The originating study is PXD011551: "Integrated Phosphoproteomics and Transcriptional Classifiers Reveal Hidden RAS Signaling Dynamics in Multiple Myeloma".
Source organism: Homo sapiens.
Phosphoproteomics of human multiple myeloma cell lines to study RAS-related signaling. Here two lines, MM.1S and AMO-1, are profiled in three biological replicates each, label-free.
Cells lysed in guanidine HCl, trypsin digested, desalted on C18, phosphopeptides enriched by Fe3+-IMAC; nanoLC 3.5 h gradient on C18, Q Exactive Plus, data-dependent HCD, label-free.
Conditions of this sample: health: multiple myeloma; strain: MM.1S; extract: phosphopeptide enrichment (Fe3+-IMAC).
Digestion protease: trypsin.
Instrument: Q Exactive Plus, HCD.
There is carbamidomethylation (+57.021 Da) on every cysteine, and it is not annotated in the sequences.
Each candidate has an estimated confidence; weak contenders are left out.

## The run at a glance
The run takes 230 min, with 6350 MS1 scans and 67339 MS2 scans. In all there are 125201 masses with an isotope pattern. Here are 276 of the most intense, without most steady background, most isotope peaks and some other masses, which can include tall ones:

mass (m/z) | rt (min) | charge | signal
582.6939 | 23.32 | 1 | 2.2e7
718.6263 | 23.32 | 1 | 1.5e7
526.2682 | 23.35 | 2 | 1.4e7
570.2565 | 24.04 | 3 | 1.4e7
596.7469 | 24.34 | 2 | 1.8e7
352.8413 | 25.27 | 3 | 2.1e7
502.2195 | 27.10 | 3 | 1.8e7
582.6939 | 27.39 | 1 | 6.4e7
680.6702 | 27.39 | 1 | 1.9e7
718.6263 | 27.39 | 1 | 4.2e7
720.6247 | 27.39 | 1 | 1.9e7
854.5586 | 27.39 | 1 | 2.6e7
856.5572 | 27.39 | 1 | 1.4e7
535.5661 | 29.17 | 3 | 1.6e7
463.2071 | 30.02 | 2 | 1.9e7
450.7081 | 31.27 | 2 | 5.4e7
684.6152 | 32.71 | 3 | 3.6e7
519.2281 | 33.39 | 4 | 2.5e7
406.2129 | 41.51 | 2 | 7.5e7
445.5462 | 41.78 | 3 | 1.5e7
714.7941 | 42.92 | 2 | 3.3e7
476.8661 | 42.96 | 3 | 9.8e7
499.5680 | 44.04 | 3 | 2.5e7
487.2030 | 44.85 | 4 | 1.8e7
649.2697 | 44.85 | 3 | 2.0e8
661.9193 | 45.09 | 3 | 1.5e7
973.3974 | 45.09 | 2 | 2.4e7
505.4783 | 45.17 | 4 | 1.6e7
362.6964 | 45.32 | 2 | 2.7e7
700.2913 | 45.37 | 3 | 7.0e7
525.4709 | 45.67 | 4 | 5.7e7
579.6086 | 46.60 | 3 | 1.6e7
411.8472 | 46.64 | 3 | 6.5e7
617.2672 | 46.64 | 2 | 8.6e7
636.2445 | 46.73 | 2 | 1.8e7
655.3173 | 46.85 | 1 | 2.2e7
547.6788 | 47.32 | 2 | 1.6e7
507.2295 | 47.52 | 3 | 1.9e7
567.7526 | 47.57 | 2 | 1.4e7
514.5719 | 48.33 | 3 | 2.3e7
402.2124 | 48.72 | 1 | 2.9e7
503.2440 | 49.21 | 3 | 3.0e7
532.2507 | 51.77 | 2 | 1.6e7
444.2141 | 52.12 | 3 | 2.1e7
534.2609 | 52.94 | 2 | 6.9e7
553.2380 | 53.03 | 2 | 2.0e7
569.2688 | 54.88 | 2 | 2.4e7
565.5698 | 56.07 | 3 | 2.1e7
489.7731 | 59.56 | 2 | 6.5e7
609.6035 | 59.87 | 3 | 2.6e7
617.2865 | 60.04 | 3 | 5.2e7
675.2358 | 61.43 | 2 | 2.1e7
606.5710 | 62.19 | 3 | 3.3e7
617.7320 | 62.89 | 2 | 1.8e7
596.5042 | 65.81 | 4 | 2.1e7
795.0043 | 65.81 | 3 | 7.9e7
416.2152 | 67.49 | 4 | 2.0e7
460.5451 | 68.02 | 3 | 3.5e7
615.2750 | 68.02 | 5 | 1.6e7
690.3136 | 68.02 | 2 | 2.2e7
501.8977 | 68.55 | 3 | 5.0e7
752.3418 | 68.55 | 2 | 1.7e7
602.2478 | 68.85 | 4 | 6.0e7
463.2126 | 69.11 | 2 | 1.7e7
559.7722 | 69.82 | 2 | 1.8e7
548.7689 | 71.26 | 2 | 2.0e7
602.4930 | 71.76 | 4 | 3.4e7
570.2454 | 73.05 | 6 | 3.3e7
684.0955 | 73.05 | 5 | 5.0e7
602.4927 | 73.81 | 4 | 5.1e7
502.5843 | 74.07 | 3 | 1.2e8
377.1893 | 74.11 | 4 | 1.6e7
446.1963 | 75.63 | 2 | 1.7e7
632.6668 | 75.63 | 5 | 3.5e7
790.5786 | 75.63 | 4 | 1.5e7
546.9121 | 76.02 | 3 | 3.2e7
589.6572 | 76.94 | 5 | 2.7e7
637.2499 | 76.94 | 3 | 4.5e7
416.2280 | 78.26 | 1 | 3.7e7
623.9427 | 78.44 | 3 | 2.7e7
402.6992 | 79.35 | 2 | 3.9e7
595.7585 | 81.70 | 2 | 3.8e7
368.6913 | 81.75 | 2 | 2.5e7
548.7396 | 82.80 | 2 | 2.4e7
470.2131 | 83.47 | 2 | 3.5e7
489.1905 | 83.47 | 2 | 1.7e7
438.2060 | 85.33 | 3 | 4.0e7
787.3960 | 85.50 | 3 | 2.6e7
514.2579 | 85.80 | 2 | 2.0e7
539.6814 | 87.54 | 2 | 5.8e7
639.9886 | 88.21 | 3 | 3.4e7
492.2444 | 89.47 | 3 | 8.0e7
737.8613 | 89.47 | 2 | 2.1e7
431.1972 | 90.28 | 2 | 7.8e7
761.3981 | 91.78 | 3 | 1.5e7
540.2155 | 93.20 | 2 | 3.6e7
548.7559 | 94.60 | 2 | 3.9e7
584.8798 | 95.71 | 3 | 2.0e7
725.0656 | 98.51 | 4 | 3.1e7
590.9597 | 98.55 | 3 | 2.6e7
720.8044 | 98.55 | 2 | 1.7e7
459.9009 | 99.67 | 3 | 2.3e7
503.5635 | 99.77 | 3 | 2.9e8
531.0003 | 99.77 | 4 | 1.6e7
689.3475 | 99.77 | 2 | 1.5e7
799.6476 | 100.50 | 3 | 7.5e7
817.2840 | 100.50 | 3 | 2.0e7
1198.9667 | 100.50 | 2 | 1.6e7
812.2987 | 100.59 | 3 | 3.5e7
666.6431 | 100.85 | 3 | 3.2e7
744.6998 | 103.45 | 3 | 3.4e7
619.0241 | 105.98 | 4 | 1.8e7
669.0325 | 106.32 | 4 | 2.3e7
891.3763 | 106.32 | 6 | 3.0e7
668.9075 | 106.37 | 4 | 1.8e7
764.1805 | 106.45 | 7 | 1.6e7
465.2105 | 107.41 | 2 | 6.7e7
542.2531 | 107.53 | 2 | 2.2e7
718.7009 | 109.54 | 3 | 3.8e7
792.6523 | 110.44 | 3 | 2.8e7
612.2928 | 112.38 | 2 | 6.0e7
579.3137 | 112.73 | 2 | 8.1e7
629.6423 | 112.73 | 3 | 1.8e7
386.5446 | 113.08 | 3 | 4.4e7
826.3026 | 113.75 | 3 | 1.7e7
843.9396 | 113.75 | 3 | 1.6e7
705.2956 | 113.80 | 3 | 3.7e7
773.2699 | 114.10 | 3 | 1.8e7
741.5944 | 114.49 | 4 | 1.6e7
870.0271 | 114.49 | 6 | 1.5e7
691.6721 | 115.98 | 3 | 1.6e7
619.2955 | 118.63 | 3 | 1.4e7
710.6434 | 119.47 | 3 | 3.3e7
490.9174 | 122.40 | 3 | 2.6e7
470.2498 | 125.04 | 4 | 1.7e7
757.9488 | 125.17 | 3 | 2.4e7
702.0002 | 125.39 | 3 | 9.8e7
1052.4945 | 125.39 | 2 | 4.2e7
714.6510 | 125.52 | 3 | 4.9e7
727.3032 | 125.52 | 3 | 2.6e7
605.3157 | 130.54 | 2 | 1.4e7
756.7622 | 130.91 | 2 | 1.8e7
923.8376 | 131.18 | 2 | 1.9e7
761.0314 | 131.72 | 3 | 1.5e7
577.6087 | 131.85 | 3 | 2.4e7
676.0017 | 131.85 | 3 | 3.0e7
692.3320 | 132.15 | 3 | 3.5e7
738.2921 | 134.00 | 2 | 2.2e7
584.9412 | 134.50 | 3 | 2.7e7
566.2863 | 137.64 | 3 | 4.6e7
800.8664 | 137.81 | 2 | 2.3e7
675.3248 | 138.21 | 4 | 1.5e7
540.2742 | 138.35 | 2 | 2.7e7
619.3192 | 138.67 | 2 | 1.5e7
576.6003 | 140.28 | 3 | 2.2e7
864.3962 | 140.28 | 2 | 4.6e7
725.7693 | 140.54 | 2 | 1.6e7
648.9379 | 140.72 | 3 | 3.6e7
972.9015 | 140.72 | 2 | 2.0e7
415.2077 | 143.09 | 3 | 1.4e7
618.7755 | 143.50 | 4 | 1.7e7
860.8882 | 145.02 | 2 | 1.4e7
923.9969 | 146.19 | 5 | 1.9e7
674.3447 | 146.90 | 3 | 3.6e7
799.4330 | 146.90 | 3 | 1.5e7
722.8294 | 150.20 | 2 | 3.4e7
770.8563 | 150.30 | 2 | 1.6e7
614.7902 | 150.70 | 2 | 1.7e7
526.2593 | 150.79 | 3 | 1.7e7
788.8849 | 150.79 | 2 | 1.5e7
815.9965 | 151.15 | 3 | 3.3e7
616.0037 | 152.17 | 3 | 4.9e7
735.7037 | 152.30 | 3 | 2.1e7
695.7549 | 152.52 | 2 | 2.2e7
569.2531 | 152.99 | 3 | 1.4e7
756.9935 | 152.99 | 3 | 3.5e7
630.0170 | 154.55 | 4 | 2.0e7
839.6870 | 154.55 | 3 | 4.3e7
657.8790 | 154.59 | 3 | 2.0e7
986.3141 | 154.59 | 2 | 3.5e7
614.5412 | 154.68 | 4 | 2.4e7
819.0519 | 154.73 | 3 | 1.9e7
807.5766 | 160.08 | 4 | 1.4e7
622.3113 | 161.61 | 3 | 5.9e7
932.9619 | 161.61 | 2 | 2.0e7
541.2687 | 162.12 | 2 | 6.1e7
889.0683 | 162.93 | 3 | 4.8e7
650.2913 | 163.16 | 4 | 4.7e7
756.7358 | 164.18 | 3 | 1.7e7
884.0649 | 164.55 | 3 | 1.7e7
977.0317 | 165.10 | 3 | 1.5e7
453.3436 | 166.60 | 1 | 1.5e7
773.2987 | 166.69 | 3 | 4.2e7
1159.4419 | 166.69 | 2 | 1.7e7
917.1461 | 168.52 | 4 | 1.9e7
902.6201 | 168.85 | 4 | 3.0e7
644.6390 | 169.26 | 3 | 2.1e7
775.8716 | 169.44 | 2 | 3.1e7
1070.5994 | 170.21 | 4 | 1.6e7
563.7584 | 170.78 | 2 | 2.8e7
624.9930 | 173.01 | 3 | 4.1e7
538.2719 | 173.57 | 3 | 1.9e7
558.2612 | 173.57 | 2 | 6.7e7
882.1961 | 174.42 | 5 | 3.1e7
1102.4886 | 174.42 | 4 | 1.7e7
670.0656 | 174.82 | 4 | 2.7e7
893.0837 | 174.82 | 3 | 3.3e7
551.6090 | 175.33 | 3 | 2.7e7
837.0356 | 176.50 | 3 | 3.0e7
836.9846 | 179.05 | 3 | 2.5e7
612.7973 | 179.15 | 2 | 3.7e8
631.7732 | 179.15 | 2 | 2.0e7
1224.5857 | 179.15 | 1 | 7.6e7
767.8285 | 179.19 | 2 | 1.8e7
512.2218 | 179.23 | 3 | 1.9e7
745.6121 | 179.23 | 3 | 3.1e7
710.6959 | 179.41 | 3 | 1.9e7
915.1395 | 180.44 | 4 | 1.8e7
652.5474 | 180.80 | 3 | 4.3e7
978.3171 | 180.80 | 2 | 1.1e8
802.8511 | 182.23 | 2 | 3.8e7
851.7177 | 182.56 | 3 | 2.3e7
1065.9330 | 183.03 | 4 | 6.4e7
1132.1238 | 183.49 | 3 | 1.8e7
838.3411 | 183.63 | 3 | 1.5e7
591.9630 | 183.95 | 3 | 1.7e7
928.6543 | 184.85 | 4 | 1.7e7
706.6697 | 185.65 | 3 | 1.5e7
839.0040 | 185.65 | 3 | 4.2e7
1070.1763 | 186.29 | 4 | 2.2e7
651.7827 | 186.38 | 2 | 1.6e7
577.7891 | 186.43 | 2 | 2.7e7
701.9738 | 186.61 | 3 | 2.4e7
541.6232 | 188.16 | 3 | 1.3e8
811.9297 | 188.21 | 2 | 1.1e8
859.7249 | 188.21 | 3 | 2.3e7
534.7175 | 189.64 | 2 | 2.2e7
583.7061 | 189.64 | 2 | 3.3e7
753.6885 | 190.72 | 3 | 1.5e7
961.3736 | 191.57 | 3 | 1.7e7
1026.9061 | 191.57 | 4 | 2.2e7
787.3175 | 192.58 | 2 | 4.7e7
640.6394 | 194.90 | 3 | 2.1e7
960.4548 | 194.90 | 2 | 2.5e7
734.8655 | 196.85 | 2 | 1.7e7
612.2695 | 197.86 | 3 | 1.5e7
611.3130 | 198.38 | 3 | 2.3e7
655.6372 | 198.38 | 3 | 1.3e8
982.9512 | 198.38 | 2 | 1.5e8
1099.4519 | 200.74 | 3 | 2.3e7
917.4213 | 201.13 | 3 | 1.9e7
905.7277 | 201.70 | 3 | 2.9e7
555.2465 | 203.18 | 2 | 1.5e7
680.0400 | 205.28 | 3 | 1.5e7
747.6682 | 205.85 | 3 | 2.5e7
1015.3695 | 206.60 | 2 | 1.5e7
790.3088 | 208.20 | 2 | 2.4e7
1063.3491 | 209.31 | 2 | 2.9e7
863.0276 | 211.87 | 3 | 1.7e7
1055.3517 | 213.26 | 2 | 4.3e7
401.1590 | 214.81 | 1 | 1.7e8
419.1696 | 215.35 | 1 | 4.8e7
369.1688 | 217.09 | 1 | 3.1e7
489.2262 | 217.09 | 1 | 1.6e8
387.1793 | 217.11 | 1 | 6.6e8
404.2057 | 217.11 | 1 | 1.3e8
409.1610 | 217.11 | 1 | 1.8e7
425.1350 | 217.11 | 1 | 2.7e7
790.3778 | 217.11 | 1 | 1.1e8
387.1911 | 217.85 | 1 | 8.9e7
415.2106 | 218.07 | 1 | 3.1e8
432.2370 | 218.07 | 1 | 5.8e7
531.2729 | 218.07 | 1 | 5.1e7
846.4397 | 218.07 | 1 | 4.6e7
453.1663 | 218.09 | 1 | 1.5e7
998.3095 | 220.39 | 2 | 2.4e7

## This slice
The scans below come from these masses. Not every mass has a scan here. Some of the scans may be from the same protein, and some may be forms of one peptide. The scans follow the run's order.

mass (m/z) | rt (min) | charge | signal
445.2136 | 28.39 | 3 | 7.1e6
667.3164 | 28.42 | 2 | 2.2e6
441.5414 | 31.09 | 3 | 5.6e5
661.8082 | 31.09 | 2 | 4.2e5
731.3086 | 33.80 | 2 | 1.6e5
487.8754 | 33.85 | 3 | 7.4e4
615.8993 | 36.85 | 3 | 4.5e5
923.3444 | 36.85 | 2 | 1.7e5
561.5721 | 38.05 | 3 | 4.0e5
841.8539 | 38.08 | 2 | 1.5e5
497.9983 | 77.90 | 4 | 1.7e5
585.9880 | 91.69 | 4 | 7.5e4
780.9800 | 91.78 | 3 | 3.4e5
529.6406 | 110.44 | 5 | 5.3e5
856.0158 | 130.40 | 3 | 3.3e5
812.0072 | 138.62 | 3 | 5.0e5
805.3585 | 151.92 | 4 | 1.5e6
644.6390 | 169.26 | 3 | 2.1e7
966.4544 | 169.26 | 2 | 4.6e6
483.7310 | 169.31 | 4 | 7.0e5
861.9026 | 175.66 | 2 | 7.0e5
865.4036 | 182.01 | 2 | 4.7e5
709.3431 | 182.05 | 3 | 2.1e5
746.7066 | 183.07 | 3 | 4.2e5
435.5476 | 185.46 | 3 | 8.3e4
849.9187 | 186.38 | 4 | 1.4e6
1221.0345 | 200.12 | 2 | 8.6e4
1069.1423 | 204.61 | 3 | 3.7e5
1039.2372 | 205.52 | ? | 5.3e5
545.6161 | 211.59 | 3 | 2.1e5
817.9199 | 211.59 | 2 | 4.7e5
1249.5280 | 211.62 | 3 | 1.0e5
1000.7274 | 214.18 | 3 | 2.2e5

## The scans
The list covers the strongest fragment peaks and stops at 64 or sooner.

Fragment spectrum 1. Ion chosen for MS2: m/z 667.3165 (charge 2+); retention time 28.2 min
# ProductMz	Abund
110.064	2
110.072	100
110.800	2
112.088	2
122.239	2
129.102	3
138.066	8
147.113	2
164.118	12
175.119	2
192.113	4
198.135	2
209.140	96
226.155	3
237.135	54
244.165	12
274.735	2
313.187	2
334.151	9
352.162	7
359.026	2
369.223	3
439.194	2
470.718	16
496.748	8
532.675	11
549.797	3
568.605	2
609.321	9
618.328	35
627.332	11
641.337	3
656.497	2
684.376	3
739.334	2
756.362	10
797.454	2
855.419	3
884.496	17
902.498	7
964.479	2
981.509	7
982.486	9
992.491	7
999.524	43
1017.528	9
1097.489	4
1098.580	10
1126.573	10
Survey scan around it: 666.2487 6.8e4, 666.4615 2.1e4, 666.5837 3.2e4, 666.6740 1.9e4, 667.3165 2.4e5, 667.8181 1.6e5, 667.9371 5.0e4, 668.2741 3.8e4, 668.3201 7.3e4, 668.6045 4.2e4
Proposed sequence: HVDSLSQRS[Phospho]PK - 90%; or HVDSLS[Phospho]QRSPK - 10%
From: Septin-9 (SEPTIN9, Q9UHD8)
Interpreted peaks, assuming the first: {"imm. H": 110.072, "imm. R-NH3": 112.088, "y1-H2O": 129.102, "y1": 147.113, "a2": 209.140, "y2-H2O": 226.155, "b2": 237.135, "y2": 244.165, "y3-H3PO4": 313.187, "b3-H2O": 334.151, "b3": 352.162, "b4": 439.194, "b9-H3PO4++": 496.748, "y10-H3PO4++": 549.797, "prec-H3PO4++": 618.328, "y6-H3PO4": 684.376, "y7-H3PO4": 797.454, "y8-H3PO4": 884.496, "b9-H3PO4": 992.491, "y9-H3PO4": 999.524, "y9": 1097.489, "y10-H3PO4": 1098.580}

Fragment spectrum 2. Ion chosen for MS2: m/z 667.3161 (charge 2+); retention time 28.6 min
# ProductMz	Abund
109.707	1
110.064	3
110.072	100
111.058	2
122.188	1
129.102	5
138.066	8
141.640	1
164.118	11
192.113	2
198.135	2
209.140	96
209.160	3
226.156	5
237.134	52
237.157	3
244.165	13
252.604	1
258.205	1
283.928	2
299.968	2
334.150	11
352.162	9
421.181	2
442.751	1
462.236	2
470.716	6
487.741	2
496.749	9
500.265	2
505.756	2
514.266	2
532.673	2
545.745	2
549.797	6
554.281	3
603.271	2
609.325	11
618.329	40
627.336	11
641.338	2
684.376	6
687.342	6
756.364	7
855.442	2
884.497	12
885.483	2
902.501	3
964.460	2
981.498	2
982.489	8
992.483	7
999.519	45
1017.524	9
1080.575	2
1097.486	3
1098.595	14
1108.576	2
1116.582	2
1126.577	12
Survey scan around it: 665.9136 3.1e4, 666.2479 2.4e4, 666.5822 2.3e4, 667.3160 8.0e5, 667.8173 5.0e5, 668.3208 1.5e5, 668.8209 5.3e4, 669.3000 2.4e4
The same precursor as scan 1 and at about the same time. Shared peaks include scan 1's b2, b3, y2 and y9.
Proposed sequence: HVDSLSQRS[Phospho]PK - 95%
From: Septin-9 (SEPTIN9, Q9UHD8)
Interpreted peaks: {"imm. H": 110.072, "y1-H2O": 129.102, "a2": 209.140, "y2-H2O": 226.156, "b2": 237.134, "y2": 244.165, "b3-H2O": 334.150, "b3": 352.162, "b4-H2O": 421.181, "y8-H3PO4++": 442.751, "b8++": 462.236, "b9-H3PO4++": 496.749, "y9-H3PO4++": 500.265, "b9++": 545.745, "y10-H3PO4++": 549.797, "prec-H3PO4++": 618.329, "y6-H3PO4": 684.376, "y8-H3PO4": 884.497, "y8-H2O": 964.460, "y8": 982.489, "b9-H3PO4": 992.483, "y9-H3PO4": 999.519, "y9": 1097.486, "y10-H3PO4": 1098.595}

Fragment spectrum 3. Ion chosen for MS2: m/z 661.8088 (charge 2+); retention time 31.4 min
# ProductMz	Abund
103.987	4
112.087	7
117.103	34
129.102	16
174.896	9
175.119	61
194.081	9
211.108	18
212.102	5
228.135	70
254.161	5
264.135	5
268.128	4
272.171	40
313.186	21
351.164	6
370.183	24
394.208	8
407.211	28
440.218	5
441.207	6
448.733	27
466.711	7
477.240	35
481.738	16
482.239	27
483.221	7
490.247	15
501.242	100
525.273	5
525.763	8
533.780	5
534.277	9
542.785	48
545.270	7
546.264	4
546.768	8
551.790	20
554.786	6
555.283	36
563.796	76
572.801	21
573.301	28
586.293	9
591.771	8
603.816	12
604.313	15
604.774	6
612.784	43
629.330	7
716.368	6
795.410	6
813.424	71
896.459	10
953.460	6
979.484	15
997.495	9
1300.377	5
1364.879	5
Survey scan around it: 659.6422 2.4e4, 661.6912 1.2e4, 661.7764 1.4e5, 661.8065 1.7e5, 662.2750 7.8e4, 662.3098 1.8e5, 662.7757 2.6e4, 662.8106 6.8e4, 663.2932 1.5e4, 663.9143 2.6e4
Proposed sequence: VQTT[Phospho]PSKPGGDR - 99%
From: Cell division cycle protein 20 homolog (CDC20, Q12834)
Interpreted peaks: {"imm. R-NH3": 112.087, "y1": 175.119, "b2-NH3": 211.108, "internal PGG": 212.102, "b2": 228.135, "internal PSK": 313.186, "y8++": 407.211, "y9-H3PO4++": 448.733, "y5": 501.242, "b11-H3PO4++": 525.763, "y7": 716.368, "y8-H2O": 795.410, "y8": 813.424, "y9-H3PO4": 896.459}

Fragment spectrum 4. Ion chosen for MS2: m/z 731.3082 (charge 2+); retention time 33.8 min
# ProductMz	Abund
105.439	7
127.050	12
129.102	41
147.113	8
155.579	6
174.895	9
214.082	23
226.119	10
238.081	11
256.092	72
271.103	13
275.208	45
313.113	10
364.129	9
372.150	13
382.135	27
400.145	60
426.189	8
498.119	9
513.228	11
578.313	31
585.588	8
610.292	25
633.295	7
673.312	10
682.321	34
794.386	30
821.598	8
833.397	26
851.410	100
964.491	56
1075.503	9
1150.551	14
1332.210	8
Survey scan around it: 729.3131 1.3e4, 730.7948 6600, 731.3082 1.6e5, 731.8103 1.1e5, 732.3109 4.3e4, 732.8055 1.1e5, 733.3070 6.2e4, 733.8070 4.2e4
Proposed sequence: SGS[Phospho]GEIGSETSDKK - 95%
From: Bridge-like lipid transfer protein family member 3B (BLTP3B, A0JNW5)
Interpreted peaks: {"b2-H2O": 127.050, "y1-H2O": 129.102, "y1": 147.113, "b3-H3PO4": 214.082, "b4-H3PO4": 271.103, "y2": 275.208, "b5-H3PO4": 400.145, "b5": 498.119, "b6-H3PO4": 513.228, "y5": 578.313, "y12-H3PO4++": 610.292, "prec-H3PO4++": 682.321, "y7": 794.386, "y8-H2O": 833.397, "y8": 851.410, "y9": 964.491, "y11": 1150.551}

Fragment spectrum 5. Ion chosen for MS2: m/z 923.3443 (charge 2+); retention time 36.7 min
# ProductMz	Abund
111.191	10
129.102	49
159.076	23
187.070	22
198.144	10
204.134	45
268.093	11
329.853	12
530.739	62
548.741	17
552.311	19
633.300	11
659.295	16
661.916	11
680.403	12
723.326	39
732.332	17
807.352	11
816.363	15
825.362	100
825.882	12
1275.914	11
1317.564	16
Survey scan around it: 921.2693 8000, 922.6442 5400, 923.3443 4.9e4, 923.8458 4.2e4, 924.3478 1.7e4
Proposed sequence: GEES[Phospho]S[Phospho]EEEEKGYKGK - 90%
From: HIRA-interacting protein 3 (HIRIP3, Q9BW71)
Interpreted peaks: {"y1-H2O": 129.102, "a2": 159.076, "b2": 187.070, "y2": 204.134, "y5": 552.311, "y11-H3PO4++": 633.300, "y6": 680.403}

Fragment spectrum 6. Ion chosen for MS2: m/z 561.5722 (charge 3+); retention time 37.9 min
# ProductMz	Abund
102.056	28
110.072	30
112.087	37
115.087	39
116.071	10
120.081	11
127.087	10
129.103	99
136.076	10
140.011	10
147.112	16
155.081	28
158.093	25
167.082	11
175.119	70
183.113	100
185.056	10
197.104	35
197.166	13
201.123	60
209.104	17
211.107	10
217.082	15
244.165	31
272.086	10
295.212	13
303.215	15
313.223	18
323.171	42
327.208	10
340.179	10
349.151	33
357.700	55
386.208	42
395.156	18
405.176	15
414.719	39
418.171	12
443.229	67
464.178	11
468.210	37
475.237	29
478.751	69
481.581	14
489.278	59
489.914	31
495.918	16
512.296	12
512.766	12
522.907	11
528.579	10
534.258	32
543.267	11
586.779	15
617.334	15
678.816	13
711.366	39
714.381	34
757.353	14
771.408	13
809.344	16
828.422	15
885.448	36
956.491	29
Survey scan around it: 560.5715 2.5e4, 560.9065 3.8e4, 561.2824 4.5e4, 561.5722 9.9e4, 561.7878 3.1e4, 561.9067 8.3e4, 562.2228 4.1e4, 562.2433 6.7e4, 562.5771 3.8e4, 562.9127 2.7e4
Proposed sequence: EVS[Phospho]DSEAGGGPQGERK - 95%
From: HIRA-interacting protein 3 (HIRIP3, Q9BW71)
Interpreted peaks: {"a1": 102.056, "imm. R-NH3": 112.087, "y1-H2O": 129.103, "y1": 147.112, "a2": 201.123, "b2-H2O": 211.107, "y2": 303.215, "y6++": 357.700, "y7++": 386.208, "y8++": 414.719, "y9++": 443.229, "y10++": 478.751, "y4": 489.278, "y11-H2O++": 534.258, "y11++": 543.267, "y12++": 586.779, "y5": 617.334, "y14-H3PO4++": 678.816, "y6": 714.381, "y7": 771.408, "y8": 828.422, "y9": 885.448, "y10": 956.491}

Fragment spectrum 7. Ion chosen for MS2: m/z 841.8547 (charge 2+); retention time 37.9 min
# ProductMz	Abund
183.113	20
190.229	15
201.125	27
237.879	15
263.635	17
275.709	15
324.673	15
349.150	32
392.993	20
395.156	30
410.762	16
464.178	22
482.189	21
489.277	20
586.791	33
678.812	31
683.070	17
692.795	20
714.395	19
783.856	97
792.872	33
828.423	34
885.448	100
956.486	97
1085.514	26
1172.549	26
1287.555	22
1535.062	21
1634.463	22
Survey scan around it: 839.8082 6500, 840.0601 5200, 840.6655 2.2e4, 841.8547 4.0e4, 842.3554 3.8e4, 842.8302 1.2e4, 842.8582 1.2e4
The same neutral mass as scan 6, at another charge and at about the same time. The peaks in common include that scan's y4, y6, y8, y9, y10 and y12++.
Proposed sequence: EVS[Phospho]DSEAGGGPQGERK - 98%
From: HIRA-interacting protein 3 (HIRIP3, Q9BW71)
Interpreted peaks: {"a2": 201.125, "y4": 489.277, "y12++": 586.791, "y14-H3PO4++": 678.812, "y6": 714.395, "prec-H3PO4++": 792.872, "y8": 828.423, "y9": 885.448, "y10": 956.486, "y11": 1085.514, "y12": 1172.549}

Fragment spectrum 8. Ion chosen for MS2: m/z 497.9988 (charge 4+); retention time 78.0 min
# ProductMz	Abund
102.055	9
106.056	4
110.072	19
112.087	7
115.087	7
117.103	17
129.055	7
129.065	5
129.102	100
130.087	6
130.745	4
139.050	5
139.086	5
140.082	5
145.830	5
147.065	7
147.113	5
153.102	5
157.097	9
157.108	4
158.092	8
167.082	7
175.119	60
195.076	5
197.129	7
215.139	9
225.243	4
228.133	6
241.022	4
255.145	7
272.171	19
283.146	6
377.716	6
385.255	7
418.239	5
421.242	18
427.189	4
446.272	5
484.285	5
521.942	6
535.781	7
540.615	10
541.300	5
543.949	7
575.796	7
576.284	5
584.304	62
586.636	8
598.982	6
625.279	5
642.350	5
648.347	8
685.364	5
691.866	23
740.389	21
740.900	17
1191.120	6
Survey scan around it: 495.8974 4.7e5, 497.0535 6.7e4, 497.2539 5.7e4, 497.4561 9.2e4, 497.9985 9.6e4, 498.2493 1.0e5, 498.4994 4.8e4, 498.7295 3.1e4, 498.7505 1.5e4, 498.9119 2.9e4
Against scan 3, this peptide measures about 666.36 Da heavier. Shared peaks include scan 3's b2 and y1. Moved by the same mass, divided by the ion's charge: that scan's y8++ to 740.389 (y13++ here).
Proposed sequence: VQTT[Phospho]PSKPGGDRYIPHR - 70%; or VQT[Phospho]TPSKPGGDRYIPHR - 25%
From: Cell division cycle protein 20 homolog (CDC20, Q12834)
Interpreted peaks, assuming the first: {"imm. H": 110.072, "imm. R-NH3": 112.087, "y1-H2O": 157.108, "y1-NH3": 158.092, "y1": 175.119, "b2": 228.133, "y6++": 421.242, "y9++": 535.781, "y10-NH3++": 575.796, "y10++": 584.304, "y11++": 648.347, "y12++": 691.866, "y13++": 740.389}

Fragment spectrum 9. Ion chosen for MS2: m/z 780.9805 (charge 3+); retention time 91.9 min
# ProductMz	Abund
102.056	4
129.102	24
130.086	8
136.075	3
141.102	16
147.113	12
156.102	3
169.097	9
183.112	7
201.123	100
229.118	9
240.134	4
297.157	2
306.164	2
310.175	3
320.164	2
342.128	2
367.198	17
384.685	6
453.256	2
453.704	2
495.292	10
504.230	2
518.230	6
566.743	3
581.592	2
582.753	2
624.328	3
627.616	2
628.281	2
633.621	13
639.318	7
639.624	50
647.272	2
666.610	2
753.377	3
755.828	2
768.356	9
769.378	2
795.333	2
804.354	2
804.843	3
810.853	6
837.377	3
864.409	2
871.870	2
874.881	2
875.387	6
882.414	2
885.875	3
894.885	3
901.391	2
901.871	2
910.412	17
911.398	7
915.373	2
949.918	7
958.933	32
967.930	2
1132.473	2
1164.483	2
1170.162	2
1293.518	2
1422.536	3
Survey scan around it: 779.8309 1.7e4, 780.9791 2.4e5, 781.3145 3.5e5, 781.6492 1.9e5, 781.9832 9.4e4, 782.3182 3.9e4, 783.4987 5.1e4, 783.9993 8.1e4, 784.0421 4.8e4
Proposed sequence: DLPAQRGEES[Phospho]S[Phospho]EEEEKGYK - 90%
From: HIRA-interacting protein 3 (HIRIP3, Q9BW71)
Interpreted peaks: {"imm. E": 102.056, "y1-H2O": 129.102, "y1-NH3": 130.086, "imm. Y": 136.075, "y1": 147.113, "a2": 201.123, "b2": 229.118, "internal PAQ": 297.157, "y2": 310.175, "y3": 367.198, "internal PAQR": 453.256, "y4": 495.292, "y5": 624.328, "internal PAQRGE": 639.318, "y6": 753.377, "y7-H2O": 864.409, "y7": 882.414}

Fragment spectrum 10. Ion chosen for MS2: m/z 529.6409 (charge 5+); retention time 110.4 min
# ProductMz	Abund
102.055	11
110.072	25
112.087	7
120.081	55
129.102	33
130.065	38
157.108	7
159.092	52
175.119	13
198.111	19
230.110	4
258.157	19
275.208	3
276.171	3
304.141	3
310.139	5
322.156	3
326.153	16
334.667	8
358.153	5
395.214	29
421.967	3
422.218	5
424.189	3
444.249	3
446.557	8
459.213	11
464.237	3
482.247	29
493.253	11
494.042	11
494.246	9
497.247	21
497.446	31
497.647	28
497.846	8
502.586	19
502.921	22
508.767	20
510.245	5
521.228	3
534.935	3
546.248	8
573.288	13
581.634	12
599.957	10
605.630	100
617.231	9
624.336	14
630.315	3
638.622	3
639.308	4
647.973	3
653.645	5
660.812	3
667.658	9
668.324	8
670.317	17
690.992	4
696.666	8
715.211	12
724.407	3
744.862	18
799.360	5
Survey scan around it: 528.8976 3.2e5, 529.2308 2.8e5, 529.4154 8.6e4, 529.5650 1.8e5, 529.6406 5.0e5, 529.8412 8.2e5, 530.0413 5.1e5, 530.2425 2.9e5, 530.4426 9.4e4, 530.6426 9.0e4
Proposed sequence: RTLDS[Phospho]DEERPRPAPPDWSHM[Oxidation]R - 80%; or RT[Phospho]LDSDEERPRPAPPDWSHM[Oxidation]R - 10%
From: HIRA-interacting protein 3 (HIRIP3, Q9BW71)
Interpreted peaks, assuming the first: {"imm. E": 102.055, "imm. H": 110.072, "imm. R-NH3": 112.087, "y1-H2O": 157.108, "imm. W": 159.092, "y1": 175.119, "y3-CH4SO++": 198.111, "y3++": 230.110, "b2": 258.157, "y2": 322.156, "y5-NH3++": 358.153, "y3-CH4SO": 395.214, "y3": 459.213, "y4-CH4SO": 482.247, "y8++": 521.228, "y4": 546.248, "b15+++": 599.957, "y5-CH4SO": 668.324, "b6-H3PO4": 670.317, "b7-H3PO4": 799.360}

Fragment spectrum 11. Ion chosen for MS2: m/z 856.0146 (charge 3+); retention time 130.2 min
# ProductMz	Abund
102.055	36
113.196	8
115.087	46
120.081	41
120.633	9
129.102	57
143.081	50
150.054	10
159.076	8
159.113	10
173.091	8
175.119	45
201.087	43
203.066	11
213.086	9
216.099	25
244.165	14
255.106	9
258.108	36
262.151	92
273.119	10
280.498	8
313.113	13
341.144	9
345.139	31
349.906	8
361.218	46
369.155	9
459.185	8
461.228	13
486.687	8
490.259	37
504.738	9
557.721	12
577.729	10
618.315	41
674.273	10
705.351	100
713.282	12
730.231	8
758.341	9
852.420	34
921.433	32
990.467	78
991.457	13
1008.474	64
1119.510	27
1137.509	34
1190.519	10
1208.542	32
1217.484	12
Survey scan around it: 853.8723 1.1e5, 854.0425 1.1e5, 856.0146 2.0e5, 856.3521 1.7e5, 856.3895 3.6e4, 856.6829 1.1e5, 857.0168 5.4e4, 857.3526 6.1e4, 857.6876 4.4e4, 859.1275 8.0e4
Proposed sequence: AADSQNSGEGNTGAAESS[Phospho]FSQEVSR - 98%
From: Nucleoprotein TPR (TPR, P12270)
Interpreted peaks: {"imm. E": 102.055, "a2": 115.087, "imm. F": 120.081, "b2": 143.081, "internal TG": 159.076, "internal AE-CO": 173.091, "y1": 175.119, "internal AE": 201.087, "internal DS": 203.066, "internal SQ": 216.099, "internal GNT-H2O": 255.106, "b3": 258.108, "y2": 262.151, "internal GNT": 273.119, "b4": 345.139, "y3": 361.218, "y8-H3PO4++": 461.228, "y4": 490.259, "y9-H3PO4++": 504.738, "y5": 618.315, "b7": 674.273, "y6": 705.351, "b8-H2O": 713.282, "y7": 852.420, "y8-H3PO4": 921.433, "y9-H3PO4": 1008.474, "y10-H3PO4": 1137.509, "y11-H3PO4": 1208.542, "y10-H2O": 1217.484}

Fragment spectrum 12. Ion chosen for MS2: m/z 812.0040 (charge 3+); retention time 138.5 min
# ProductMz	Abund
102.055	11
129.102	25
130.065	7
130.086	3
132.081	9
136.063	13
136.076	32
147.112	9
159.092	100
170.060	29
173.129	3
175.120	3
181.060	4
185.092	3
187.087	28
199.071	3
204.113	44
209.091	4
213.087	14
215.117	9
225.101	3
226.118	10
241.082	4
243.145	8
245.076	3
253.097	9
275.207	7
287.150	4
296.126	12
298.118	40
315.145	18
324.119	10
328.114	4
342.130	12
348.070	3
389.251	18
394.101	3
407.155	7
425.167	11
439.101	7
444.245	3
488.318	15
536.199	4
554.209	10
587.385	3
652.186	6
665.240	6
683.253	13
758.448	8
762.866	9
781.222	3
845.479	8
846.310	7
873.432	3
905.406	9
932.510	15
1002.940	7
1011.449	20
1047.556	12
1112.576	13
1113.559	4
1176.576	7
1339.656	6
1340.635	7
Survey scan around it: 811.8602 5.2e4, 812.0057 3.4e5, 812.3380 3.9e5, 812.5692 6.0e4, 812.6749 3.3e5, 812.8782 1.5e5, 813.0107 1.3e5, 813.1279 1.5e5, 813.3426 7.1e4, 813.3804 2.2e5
Proposed sequence: WQPDT[Phospho]EEEYEDSSGNVVNKK - 90%
From: Splicing factor 3A subunit 3 (SF3A3, Q12874)
Interpreted peaks: {"imm. E": 102.055, "y1-H2O": 129.102, "y1-NH3": 130.086, "imm. Y": 136.076, "y1": 147.112, "imm. W": 159.092, "internal PD-CO": 185.092, "internal PD": 213.087, "internal QP": 226.118, "internal NK": 243.145, "internal ED": 245.076, "y2": 275.207, "a2": 287.150, "b2-NH3": 298.118, "b2": 315.145, "y3": 389.251, "internal PDT[Phospho]": 394.101, "y4": 488.318, "y5": 587.385, "internal PDT[Phospho]EE": 652.186, "y7": 758.448, "internal PDT[Phospho]EEE": 781.222, "y8": 845.479, "y16-H3PO4++": 905.406, "y9": 932.510, "y18-H3PO4++": 1011.449, "y10": 1047.556, "y11": 1176.576, "y12": 1339.656}

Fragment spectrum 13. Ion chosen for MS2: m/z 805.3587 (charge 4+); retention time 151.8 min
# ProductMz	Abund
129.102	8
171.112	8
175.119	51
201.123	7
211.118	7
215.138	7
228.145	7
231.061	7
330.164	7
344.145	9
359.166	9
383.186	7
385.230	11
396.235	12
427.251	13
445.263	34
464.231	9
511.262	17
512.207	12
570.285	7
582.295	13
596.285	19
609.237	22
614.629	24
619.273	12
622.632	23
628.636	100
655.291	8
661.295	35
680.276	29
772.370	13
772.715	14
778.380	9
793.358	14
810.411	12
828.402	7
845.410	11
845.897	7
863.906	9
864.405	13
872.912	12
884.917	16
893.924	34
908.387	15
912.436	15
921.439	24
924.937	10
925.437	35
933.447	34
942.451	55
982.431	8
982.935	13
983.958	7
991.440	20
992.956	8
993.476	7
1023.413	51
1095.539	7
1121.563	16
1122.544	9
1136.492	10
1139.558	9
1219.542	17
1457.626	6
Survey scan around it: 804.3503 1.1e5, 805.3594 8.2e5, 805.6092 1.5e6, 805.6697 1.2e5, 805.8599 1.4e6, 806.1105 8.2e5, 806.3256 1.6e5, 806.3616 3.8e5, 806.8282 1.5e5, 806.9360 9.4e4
Proposed sequence: no reliable match

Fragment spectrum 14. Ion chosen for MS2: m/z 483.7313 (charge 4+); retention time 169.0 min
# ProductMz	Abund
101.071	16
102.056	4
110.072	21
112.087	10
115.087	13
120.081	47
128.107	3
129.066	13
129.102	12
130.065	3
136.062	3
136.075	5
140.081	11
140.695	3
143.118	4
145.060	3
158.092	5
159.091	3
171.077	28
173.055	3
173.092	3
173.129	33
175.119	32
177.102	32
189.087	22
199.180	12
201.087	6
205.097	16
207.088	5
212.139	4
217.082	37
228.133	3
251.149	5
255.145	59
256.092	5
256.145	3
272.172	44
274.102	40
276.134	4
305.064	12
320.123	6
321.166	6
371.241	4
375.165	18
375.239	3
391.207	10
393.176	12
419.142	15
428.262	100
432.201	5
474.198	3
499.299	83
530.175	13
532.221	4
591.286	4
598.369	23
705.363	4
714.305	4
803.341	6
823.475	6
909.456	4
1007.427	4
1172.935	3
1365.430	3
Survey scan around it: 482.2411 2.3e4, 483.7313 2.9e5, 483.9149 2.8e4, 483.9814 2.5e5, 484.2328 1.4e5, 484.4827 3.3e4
Proposed sequence: TDGFAEAIHS[Phospho]PQVAGVPR - 99%
From: Nucleoprotein TPR (TPR, P12270)
Interpreted peaks: {"imm. Q": 101.071, "imm. E": 102.056, "imm. H": 110.072, "imm. R-NH3": 112.087, "imm. F": 120.081, "internal AG": 129.066, "internal DG-CO": 145.060, "y1-NH3": 158.092, "internal DG": 173.055, "internal AE-CO": 173.092, "y1": 175.119, "internal GF-CO": 177.102, "a2": 189.087, "internal AE": 201.087, "internal GF": 205.097, "b2": 217.082, "internal QV": 228.133, "internal IH": 251.149, "y2-NH3": 255.145, "b3-H2O": 256.092, "y2": 272.172, "b3": 274.102, "internal GFA": 276.134, "internal HS[Phospho]": 305.064, "internal DGF": 320.123, "y3": 371.241, "y4": 428.262, "b5-H2O": 474.198, "y5": 499.299, "internal HS[Phospho]PQ": 530.175, "y6": 598.369, "y8": 823.475}

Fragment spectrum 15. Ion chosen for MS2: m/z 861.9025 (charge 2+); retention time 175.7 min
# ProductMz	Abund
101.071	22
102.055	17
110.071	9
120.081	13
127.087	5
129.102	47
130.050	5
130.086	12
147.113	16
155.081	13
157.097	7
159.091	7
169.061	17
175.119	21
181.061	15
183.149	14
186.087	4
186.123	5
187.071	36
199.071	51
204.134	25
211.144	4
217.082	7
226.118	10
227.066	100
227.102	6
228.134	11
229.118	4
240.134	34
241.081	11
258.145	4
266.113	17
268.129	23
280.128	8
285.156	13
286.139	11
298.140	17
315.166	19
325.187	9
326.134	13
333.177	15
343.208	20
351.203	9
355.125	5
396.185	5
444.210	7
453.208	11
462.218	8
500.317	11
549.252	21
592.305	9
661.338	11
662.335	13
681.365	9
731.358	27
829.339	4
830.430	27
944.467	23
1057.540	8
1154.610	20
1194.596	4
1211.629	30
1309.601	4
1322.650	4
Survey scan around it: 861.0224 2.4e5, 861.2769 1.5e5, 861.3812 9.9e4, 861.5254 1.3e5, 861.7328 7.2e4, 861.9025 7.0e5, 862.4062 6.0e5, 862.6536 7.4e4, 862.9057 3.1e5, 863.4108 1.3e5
Proposed sequence: EGVQGPLNVS[Phospho]LSEEGK - 99%
From: Nucleoprotein TPR (TPR, P12270)
Interpreted peaks: {"imm. Q": 101.071, "a1": 102.055, "internal GP-CO": 127.087, "y1-H2O": 129.102, "y1-NH3": 130.086, "y1": 147.113, "internal GP": 155.081, "internal GV": 157.097, "b2-H2O": 169.061, "internal PL-CO": 183.149, "internal QG": 186.087, "y2-H2O": 186.123, "b2": 187.071, "internal SE-H2O": 199.071, "y2": 204.134, "internal PL": 211.144, "internal SE": 217.082, "internal VQ": 228.134, "a3": 258.145, "b3-H2O": 268.129, "internal GVQ": 285.156, "b3": 286.139, "y3-H2O": 315.166, "internal PLN": 325.187, "y3": 333.177, "b4-H2O": 396.185, "y4-H2O": 444.210, "b5-H2O": 453.208, "y4": 462.218, "y5": 549.252, "y6": 662.335, "y7-H3PO4": 731.358, "y7": 829.339, "y8-H3PO4": 830.430, "y9-H3PO4": 944.467, "y11-H3PO4": 1154.610, "y12-H3PO4": 1211.629, "y12": 1309.601}

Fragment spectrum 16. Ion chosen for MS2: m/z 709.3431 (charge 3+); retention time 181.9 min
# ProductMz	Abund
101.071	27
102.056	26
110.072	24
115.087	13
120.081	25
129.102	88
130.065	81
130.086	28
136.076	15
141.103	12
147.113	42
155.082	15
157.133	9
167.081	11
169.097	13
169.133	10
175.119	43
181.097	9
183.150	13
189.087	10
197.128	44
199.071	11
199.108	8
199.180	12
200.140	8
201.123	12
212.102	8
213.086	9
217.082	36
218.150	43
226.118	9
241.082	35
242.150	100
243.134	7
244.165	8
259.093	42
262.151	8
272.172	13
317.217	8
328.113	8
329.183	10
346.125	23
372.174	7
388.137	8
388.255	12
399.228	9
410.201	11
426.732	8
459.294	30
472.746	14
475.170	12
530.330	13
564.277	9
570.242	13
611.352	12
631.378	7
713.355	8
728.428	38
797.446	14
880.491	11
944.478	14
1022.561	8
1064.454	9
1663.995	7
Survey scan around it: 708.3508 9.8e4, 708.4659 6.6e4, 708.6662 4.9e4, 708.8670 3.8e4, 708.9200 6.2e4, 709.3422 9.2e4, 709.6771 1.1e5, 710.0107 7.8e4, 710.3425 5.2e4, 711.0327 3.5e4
Proposed sequence: GAILSEEELAAM[Oxidation]S[Phospho]PTAAAVAK - 99%
From: Nucleoprotein TPR (TPR, P12270)
Interpreted peaks: {"a2": 101.071, "imm. E": 102.056, "y1-H2O": 129.102, "y1-NH3": 130.086, "y1": 147.113, "y2-H2O": 200.140, "y2-NH3": 201.123, "y2": 218.150, "b3": 242.150, "y3": 317.217, "internal SEE-H2O": 328.113, "internal SEE": 346.125, "internal EEL": 372.174, "internal EEE": 388.137, "y4": 388.255, "y9-H3PO4++": 399.228, "y5": 459.294, "y10-H3PO4++": 472.746, "internal SEEE": 475.170, "y6": 530.330, "y7": 631.378, "y8": 728.428, "y9-H3PO4": 797.446, "y10-H3PO4": 944.478}

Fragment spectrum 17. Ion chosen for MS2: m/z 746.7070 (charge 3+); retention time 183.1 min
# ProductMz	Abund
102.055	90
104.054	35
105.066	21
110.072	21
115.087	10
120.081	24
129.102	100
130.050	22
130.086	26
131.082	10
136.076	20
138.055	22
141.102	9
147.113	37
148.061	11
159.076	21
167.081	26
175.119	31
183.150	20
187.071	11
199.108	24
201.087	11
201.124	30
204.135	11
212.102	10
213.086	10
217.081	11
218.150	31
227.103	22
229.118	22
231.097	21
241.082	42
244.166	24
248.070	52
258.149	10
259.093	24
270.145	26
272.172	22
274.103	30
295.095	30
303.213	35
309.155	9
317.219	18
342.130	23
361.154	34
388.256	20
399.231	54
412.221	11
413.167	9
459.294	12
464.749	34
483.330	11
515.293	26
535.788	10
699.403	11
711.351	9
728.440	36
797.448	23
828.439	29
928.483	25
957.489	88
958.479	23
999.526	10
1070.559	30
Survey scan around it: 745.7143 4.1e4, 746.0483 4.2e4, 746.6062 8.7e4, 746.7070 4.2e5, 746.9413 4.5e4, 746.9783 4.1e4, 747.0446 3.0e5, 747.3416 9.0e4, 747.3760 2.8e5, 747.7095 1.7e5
Relative to scan 16, the neutral mass is about 112.09 Da heavier. Recurring here: that scan's y1, y2, y3, y4 and y5.
Proposed sequence: KGAILSEEELAAMS[Phospho]PTAAAVAK - 99%
From: Nucleoprotein TPR (TPR, P12270)
Interpreted peaks: {"imm. E": 102.055, "imm. M": 104.054, "b3-H2O++": 120.081, "y1-H2O": 129.102, "y1-NH3": 130.086, "y1": 147.113, "y2-NH3": 201.124, "y2": 218.150, "internal PTA": 270.145, "y3": 317.219, "y4": 388.256, "y9-H3PO4++": 399.231, "internal PTAAA": 412.221, "y5": 459.294, "y10-H3PO4++": 464.749, "b5": 483.330, "b10++": 535.788, "b7": 699.403, "y9-H3PO4": 797.448, "b8": 828.439, "y10-H3PO4": 928.483, "b9": 957.489, "y11-H3PO4": 999.526}

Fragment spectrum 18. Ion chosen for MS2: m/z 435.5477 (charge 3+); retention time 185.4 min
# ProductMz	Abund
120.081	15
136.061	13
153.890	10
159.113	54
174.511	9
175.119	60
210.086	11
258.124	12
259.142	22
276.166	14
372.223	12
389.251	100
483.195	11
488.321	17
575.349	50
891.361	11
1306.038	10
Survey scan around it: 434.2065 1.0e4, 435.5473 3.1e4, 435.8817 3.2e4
Proposed sequence: ASSFS[Phospho]GISVLTR - 35%; or ASS[Phospho]FSGISVLTR - 30%; or AS[Phospho]SFSGISVLTR - 25%
From: R3H domain-containing protein 1 (R3HDM1, Q15032)
Interpreted peaks, assuming the first: {"imm. F": 120.081, "y1": 175.119, "y2-NH3": 259.142, "y2": 276.166, "y3-NH3": 372.223, "y3": 389.251, "y4": 488.321, "y5": 575.349}

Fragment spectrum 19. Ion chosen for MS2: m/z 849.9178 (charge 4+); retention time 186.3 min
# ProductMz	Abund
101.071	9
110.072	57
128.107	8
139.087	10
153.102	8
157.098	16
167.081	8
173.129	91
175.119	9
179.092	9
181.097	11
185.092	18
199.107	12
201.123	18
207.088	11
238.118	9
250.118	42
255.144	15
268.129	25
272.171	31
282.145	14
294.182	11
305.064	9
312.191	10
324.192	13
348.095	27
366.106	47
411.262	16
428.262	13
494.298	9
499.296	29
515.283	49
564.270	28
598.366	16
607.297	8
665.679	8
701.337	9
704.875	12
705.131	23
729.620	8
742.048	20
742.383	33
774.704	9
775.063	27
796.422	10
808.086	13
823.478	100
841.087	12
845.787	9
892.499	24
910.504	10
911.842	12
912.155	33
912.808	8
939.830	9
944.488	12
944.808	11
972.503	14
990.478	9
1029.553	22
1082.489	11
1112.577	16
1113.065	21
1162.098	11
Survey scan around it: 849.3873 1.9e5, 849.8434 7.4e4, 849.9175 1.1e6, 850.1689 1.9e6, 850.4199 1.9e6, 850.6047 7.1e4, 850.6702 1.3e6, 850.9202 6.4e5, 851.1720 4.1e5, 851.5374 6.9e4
Compared with scan 14, this peptide measures about 1464.75 Da heavier. Shared peaks include scan 14's y1, y2, y4, y5, y6 and y8.
Proposed sequence: TVPST[Phospho]PTLVVPHRTDGFAEAIHS[Phospho]PQVAGVPR - 50%; or TVPS[Phospho]TPTLVVPHRTDGFAEAIHS[Phospho]PQVAGVPR - 25%; or TVPSTPT[Phospho]LVVPHRTDGFAEAIHS[Phospho]PQVAGVPR - 10%
From: Nucleoprotein TPR (TPR, P12270)
Interpreted peaks, assuming the first: {"imm. Q": 101.071, "imm. H": 110.072, "internal GV": 157.098, "internal PS-H2O": 167.081, "a2": 173.129, "y1": 175.119, "internal PT-H2O": 181.097, "internal PS": 185.092, "internal PT": 199.107, "b2": 201.123, "y2-NH3": 255.144, "y2": 272.171, "internal PTL-H2O": 294.182, "internal HS[Phospho]": 305.064, "internal PTL": 312.191, "internal PST[Phospho]-H2O": 348.095, "internal PST[Phospho]": 366.106, "internal PTLV": 411.262, "y4": 428.262, "y5": 499.296, "y10-H3PO4++": 515.283, "y10++": 564.270, "y6": 598.366, "internal PHRTD": 607.297, "y21+++": 774.704, "y8": 823.478, "y9-H3PO4": 892.499, "y26+++": 944.488, "y9": 990.478, "y10-H3PO4": 1029.553, "y21-H3PO4++": 1112.577, "y22-H3PO4++": 1162.098}

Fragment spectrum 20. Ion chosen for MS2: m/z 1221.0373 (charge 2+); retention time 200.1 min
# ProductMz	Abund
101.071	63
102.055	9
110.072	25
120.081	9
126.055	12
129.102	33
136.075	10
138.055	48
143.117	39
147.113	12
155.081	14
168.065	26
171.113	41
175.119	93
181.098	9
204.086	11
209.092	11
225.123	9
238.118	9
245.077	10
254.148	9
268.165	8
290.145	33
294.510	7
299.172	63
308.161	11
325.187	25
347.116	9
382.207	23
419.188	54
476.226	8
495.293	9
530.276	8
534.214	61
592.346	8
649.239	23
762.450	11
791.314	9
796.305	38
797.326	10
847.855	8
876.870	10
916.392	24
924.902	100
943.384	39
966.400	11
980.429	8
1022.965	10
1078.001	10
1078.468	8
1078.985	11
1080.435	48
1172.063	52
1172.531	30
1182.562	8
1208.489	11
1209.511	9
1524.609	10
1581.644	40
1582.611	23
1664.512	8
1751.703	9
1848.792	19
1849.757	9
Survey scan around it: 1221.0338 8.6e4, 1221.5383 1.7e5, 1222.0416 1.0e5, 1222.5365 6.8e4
Proposed sequence: GLQLT[Phospho]PGIGGMQQHFFDDEDR - 98%
From: Nucleoprotein TPR (TPR, P12270)
Interpreted peaks: {"imm. Q": 101.071, "imm. E": 102.055, "imm. H": 110.072, "imm. F": 120.081, "a2": 143.117, "internal PG": 155.081, "b2": 171.113, "y1": 175.119, "internal DE": 245.077, "internal PGI": 268.165, "y2": 290.145, "b3": 299.172, "internal PGIG": 325.187, "internal PGIGG": 382.207, "y3": 419.188, "b5-H3PO4": 495.293, "y4": 534.214, "b6-H3PO4": 592.346, "y5": 649.239, "b8-H3PO4": 762.450, "y13++": 791.314, "y6": 796.305, "y14++": 847.855, "y16-NH3++": 916.392, "y16++": 924.902, "y7": 943.384, "y18-H3PO4++": 1022.965, "y8": 1080.435, "prec-H3PO4++": 1172.063, "y9": 1208.489, "y12": 1524.609, "y13": 1581.644, "y16": 1848.792}

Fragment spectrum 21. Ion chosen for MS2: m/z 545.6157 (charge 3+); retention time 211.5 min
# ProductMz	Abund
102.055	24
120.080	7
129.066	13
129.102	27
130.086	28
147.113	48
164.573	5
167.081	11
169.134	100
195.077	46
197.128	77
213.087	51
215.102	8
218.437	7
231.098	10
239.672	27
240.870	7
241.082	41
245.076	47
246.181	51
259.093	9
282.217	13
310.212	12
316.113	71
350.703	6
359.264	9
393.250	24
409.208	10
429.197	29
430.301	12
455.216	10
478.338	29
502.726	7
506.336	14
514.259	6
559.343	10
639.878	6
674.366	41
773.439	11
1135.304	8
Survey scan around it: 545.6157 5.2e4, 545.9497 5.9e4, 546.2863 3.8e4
Proposed sequence: EEPVLT[Phospho]LVDEAIVK - 99%
From: Protein kinase C epsilon type (PRKCE, Q02156)
Interpreted peaks: {"a1": 102.055, "y1-H2O": 129.102, "y1-NH3": 130.086, "y1": 147.113, "a2": 231.098, "b2-H2O": 241.082, "y2": 246.181, "b2": 259.093, "internal PVL": 310.212, "internal DEA": 316.113, "y3": 359.264, "internal DEAI": 429.197, "y4": 430.301, "b4": 455.216, "y5": 559.343, "y6": 674.366, "y7": 773.439}

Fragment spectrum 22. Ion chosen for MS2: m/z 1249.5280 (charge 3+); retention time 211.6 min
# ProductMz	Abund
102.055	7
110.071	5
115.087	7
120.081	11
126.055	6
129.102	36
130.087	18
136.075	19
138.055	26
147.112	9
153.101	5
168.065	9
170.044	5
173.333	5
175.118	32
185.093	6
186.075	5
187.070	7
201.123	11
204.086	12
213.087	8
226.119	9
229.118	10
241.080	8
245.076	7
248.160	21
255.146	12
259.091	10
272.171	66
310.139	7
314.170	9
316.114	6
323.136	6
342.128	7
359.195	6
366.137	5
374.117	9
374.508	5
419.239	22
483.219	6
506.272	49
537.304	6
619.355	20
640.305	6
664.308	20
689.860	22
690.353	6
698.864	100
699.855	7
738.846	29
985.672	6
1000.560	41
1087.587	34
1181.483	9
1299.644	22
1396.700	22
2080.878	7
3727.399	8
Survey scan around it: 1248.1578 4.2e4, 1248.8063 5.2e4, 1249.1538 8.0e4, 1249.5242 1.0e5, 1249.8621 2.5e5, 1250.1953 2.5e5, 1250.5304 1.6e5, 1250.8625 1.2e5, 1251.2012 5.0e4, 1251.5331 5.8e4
Proposed sequence: AEDEECENDGVGGNLLCSY[Phospho]GTPPDSPGNLLSFPR - 40%; or AEDEECENDGVGGNLLCS[Phospho]YGTPPDSPGNLLSFPR - 25%; or AEDEECENDGVGGNLLCSYGT[Phospho]PPDSPGNLLSFPR - 25%
From: Phosphatidylinositol 5-phosphate 4-kinase type-2 beta (PIP4K2B, P78356)
Interpreted peaks, assuming the first: {"imm. E": 102.055, "imm. F": 120.081, "imm. Y": 136.075, "y1": 175.118, "internal SP": 185.093, "internal LS": 201.123, "internal PD": 213.087, "internal EE-H2O": 241.080, "internal ED": 245.076, "y2-NH3": 255.146, "internal EE": 259.091, "y2": 272.171, "internal PPD": 310.139, "b3": 316.114, "internal EDE": 374.117, "y3": 419.239, "y4": 506.272, "y5": 619.355, "y13-H2O++": 689.860, "y13-NH3++": 690.353, "y13++": 698.864, "y9": 1000.560, "y10": 1087.587}

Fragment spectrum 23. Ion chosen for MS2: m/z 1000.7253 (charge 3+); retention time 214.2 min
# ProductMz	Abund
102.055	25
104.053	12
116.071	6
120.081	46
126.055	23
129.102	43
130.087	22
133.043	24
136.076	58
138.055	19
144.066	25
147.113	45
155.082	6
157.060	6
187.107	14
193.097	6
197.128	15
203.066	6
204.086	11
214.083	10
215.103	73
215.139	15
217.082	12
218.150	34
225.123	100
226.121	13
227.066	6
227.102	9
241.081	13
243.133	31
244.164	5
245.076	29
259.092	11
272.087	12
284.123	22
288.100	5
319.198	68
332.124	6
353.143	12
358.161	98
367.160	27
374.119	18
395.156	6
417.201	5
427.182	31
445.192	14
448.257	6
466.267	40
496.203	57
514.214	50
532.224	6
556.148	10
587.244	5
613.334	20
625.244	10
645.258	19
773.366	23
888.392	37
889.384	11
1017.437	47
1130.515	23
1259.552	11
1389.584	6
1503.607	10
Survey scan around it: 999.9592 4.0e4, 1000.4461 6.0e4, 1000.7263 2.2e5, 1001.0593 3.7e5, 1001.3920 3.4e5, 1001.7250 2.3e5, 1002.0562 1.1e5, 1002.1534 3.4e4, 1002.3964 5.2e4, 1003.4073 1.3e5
Proposed sequence: [Acetyl]-TVDSSMSSGYCS[Phospho]LDEELEDCFFTAK - 50%; or [Acetyl]-TVDSSMSS[Phospho]GYCSLDEELEDCFFTAK - 30%; or [Acetyl]-TVDSSMS[Phospho]SGYCSLDEELEDCFFTAK - 10%
From: Isoform 2 of Ras association domain-containing protein 5 (RASSF5, Q8WWW0-2)
Interpreted peaks, assuming the first: {"imm. E": 102.055, "imm. M": 104.053, "a1": 116.071, "imm. F": 120.081, "y1-H2O": 129.102, "y1-NH3": 130.087, "imm. C(cam)": 133.043, "imm. Y": 136.076, "b1": 144.066, "y1": 147.113, "internal VD-CO": 187.107, "internal DS": 203.066, "internal VD": 215.103, "a2": 215.139, "internal DE-CO": 217.082, "y2": 218.150, "b2-H2O": 225.123, "internal DE-H2O": 227.066, "internal EE-H2O": 241.081, "b2": 243.133, "internal DE": 245.076, "internal EE": 259.092, "y3": 319.198, "b3": 358.161, "internal DEE": 374.119, "internal SSGY": 395.156, "a4": 417.201, "b4-H2O": 427.182, "b4": 445.192, "y4-H2O": 448.257, "y4": 466.267, "b5-H2O": 514.214, "b5": 532.224, "internal CS[Phospho]LD": 556.148, "y5": 613.334, "b6-H2O": 645.258, "y6": 773.366, "y7": 888.392, "y8": 1017.437, "y9": 1130.515, "y10": 1259.552}

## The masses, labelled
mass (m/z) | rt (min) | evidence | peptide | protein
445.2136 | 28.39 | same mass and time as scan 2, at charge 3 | HVDSLSQRS[Phospho]PK | SEPTIN9
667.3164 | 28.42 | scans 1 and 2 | HVDSLSQRS[Phospho]PK | SEPTIN9
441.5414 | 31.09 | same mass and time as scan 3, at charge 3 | VQTT[Phospho]PSKPGGDR | CDC20
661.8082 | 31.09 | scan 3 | VQTT[Phospho]PSKPGGDR | CDC20
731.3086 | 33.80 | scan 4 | SGS[Phospho]GEIGSETSDKK | BLTP3B
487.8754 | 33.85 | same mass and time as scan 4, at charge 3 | SGS[Phospho]GEIGSETSDKK | BLTP3B
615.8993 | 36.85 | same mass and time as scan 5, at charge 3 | GEES[Phospho]S[Phospho]EEEEKGYKGK | HIRIP3
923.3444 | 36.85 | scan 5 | GEES[Phospho]S[Phospho]EEEEKGYKGK | HIRIP3
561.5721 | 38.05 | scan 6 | EVS[Phospho]DSEAGGGPQGERK | HIRIP3
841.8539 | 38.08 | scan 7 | EVS[Phospho]DSEAGGGPQGERK | HIRIP3
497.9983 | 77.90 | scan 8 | VQTT[Phospho]PSKPGGDRYIPHR (site uncertain) | CDC20
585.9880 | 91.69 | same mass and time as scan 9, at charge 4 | DLPAQRGEES[Phospho]S[Phospho]EEEEKGYK | HIRIP3
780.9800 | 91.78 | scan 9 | DLPAQRGEES[Phospho]S[Phospho]EEEEKGYK | HIRIP3
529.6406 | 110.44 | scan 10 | RTLDS[Phospho]DEERPRPAPPDWSHM[Oxidation]R (site uncertain) | HIRIP3
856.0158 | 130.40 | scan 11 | AADSQNSGEGNTGAAESS[Phospho]FSQEVSR | TPR
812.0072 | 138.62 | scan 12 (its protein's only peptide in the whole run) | WQPDT[Phospho]EEEYEDSSGNVVNKK | SF3A3 (rests on one peptide)
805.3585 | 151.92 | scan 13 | no label | -
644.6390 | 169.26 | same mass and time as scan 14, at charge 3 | TDGFAEAIHS[Phospho]PQVAGVPR | TPR
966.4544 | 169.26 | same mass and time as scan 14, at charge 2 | TDGFAEAIHS[Phospho]PQVAGVPR | TPR
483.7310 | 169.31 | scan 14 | TDGFAEAIHS[Phospho]PQVAGVPR | TPR
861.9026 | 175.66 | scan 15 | EGVQGPLNVS[Phospho]LSEEGK | TPR
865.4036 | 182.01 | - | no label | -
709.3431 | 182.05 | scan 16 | GAILSEEELAAM[Oxidation]S[Phospho]PTAAAVAK | TPR
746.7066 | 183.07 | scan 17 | KGAILSEEELAAMS[Phospho]PTAAAVAK | TPR
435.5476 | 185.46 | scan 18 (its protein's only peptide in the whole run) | ASSFS[Phospho]GISVLTR (site uncertain) | R3HDM1 (rests on one peptide)
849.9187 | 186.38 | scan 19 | TVPST[Phospho]PTLVVPHRTDGFAEAIHS[Phospho]PQVAGVPR (site uncertain) | TPR
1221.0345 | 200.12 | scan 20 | GLQLT[Phospho]PGIGGMQQHFFDDEDR | TPR
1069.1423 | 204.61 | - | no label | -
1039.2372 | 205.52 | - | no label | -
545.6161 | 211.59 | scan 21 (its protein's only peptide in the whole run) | EEPVLT[Phospho]LVDEAIVK | PRKCE (rests on one peptide)
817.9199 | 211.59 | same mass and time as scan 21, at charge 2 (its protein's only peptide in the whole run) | EEPVLT[Phospho]LVDEAIVK | PRKCE (rests on one peptide)
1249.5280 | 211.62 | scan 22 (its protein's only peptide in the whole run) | AEDEECENDGVGGNLLCSY[Phospho]GTPPDSPGNLLSFPR (site uncertain) | PIP4K2B (rests on one peptide)
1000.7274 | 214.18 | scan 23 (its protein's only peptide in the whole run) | [Acetyl]-TVDSSMSSGYCS[Phospho]LDEELEDCFFTAK (site uncertain) | RASSF5 (rests on one peptide)

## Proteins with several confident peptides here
- Scans 3 and 8: 2 peptides of Cell division cycle protein 20 homolog (CDC20, Q12834). These scans cover residues 67-83 of its 499 residues.
- Scans 5, 6, 7, 9 and 10: 4 peptides of HIRA-interacting protein 3 (HIRIP3, Q9BW71). These scans cover residues 150-170, 368-383 and 526-546 of its 556 residues.
- Scans 11, 14, 15, 16, 17, 19 and 20: 7 peptides of Nucleoprotein TPR (TPR, P12270). These scans cover residues 366-387, 1176-1191, 2031-2055 and 2112-2163 of its 2363 residues.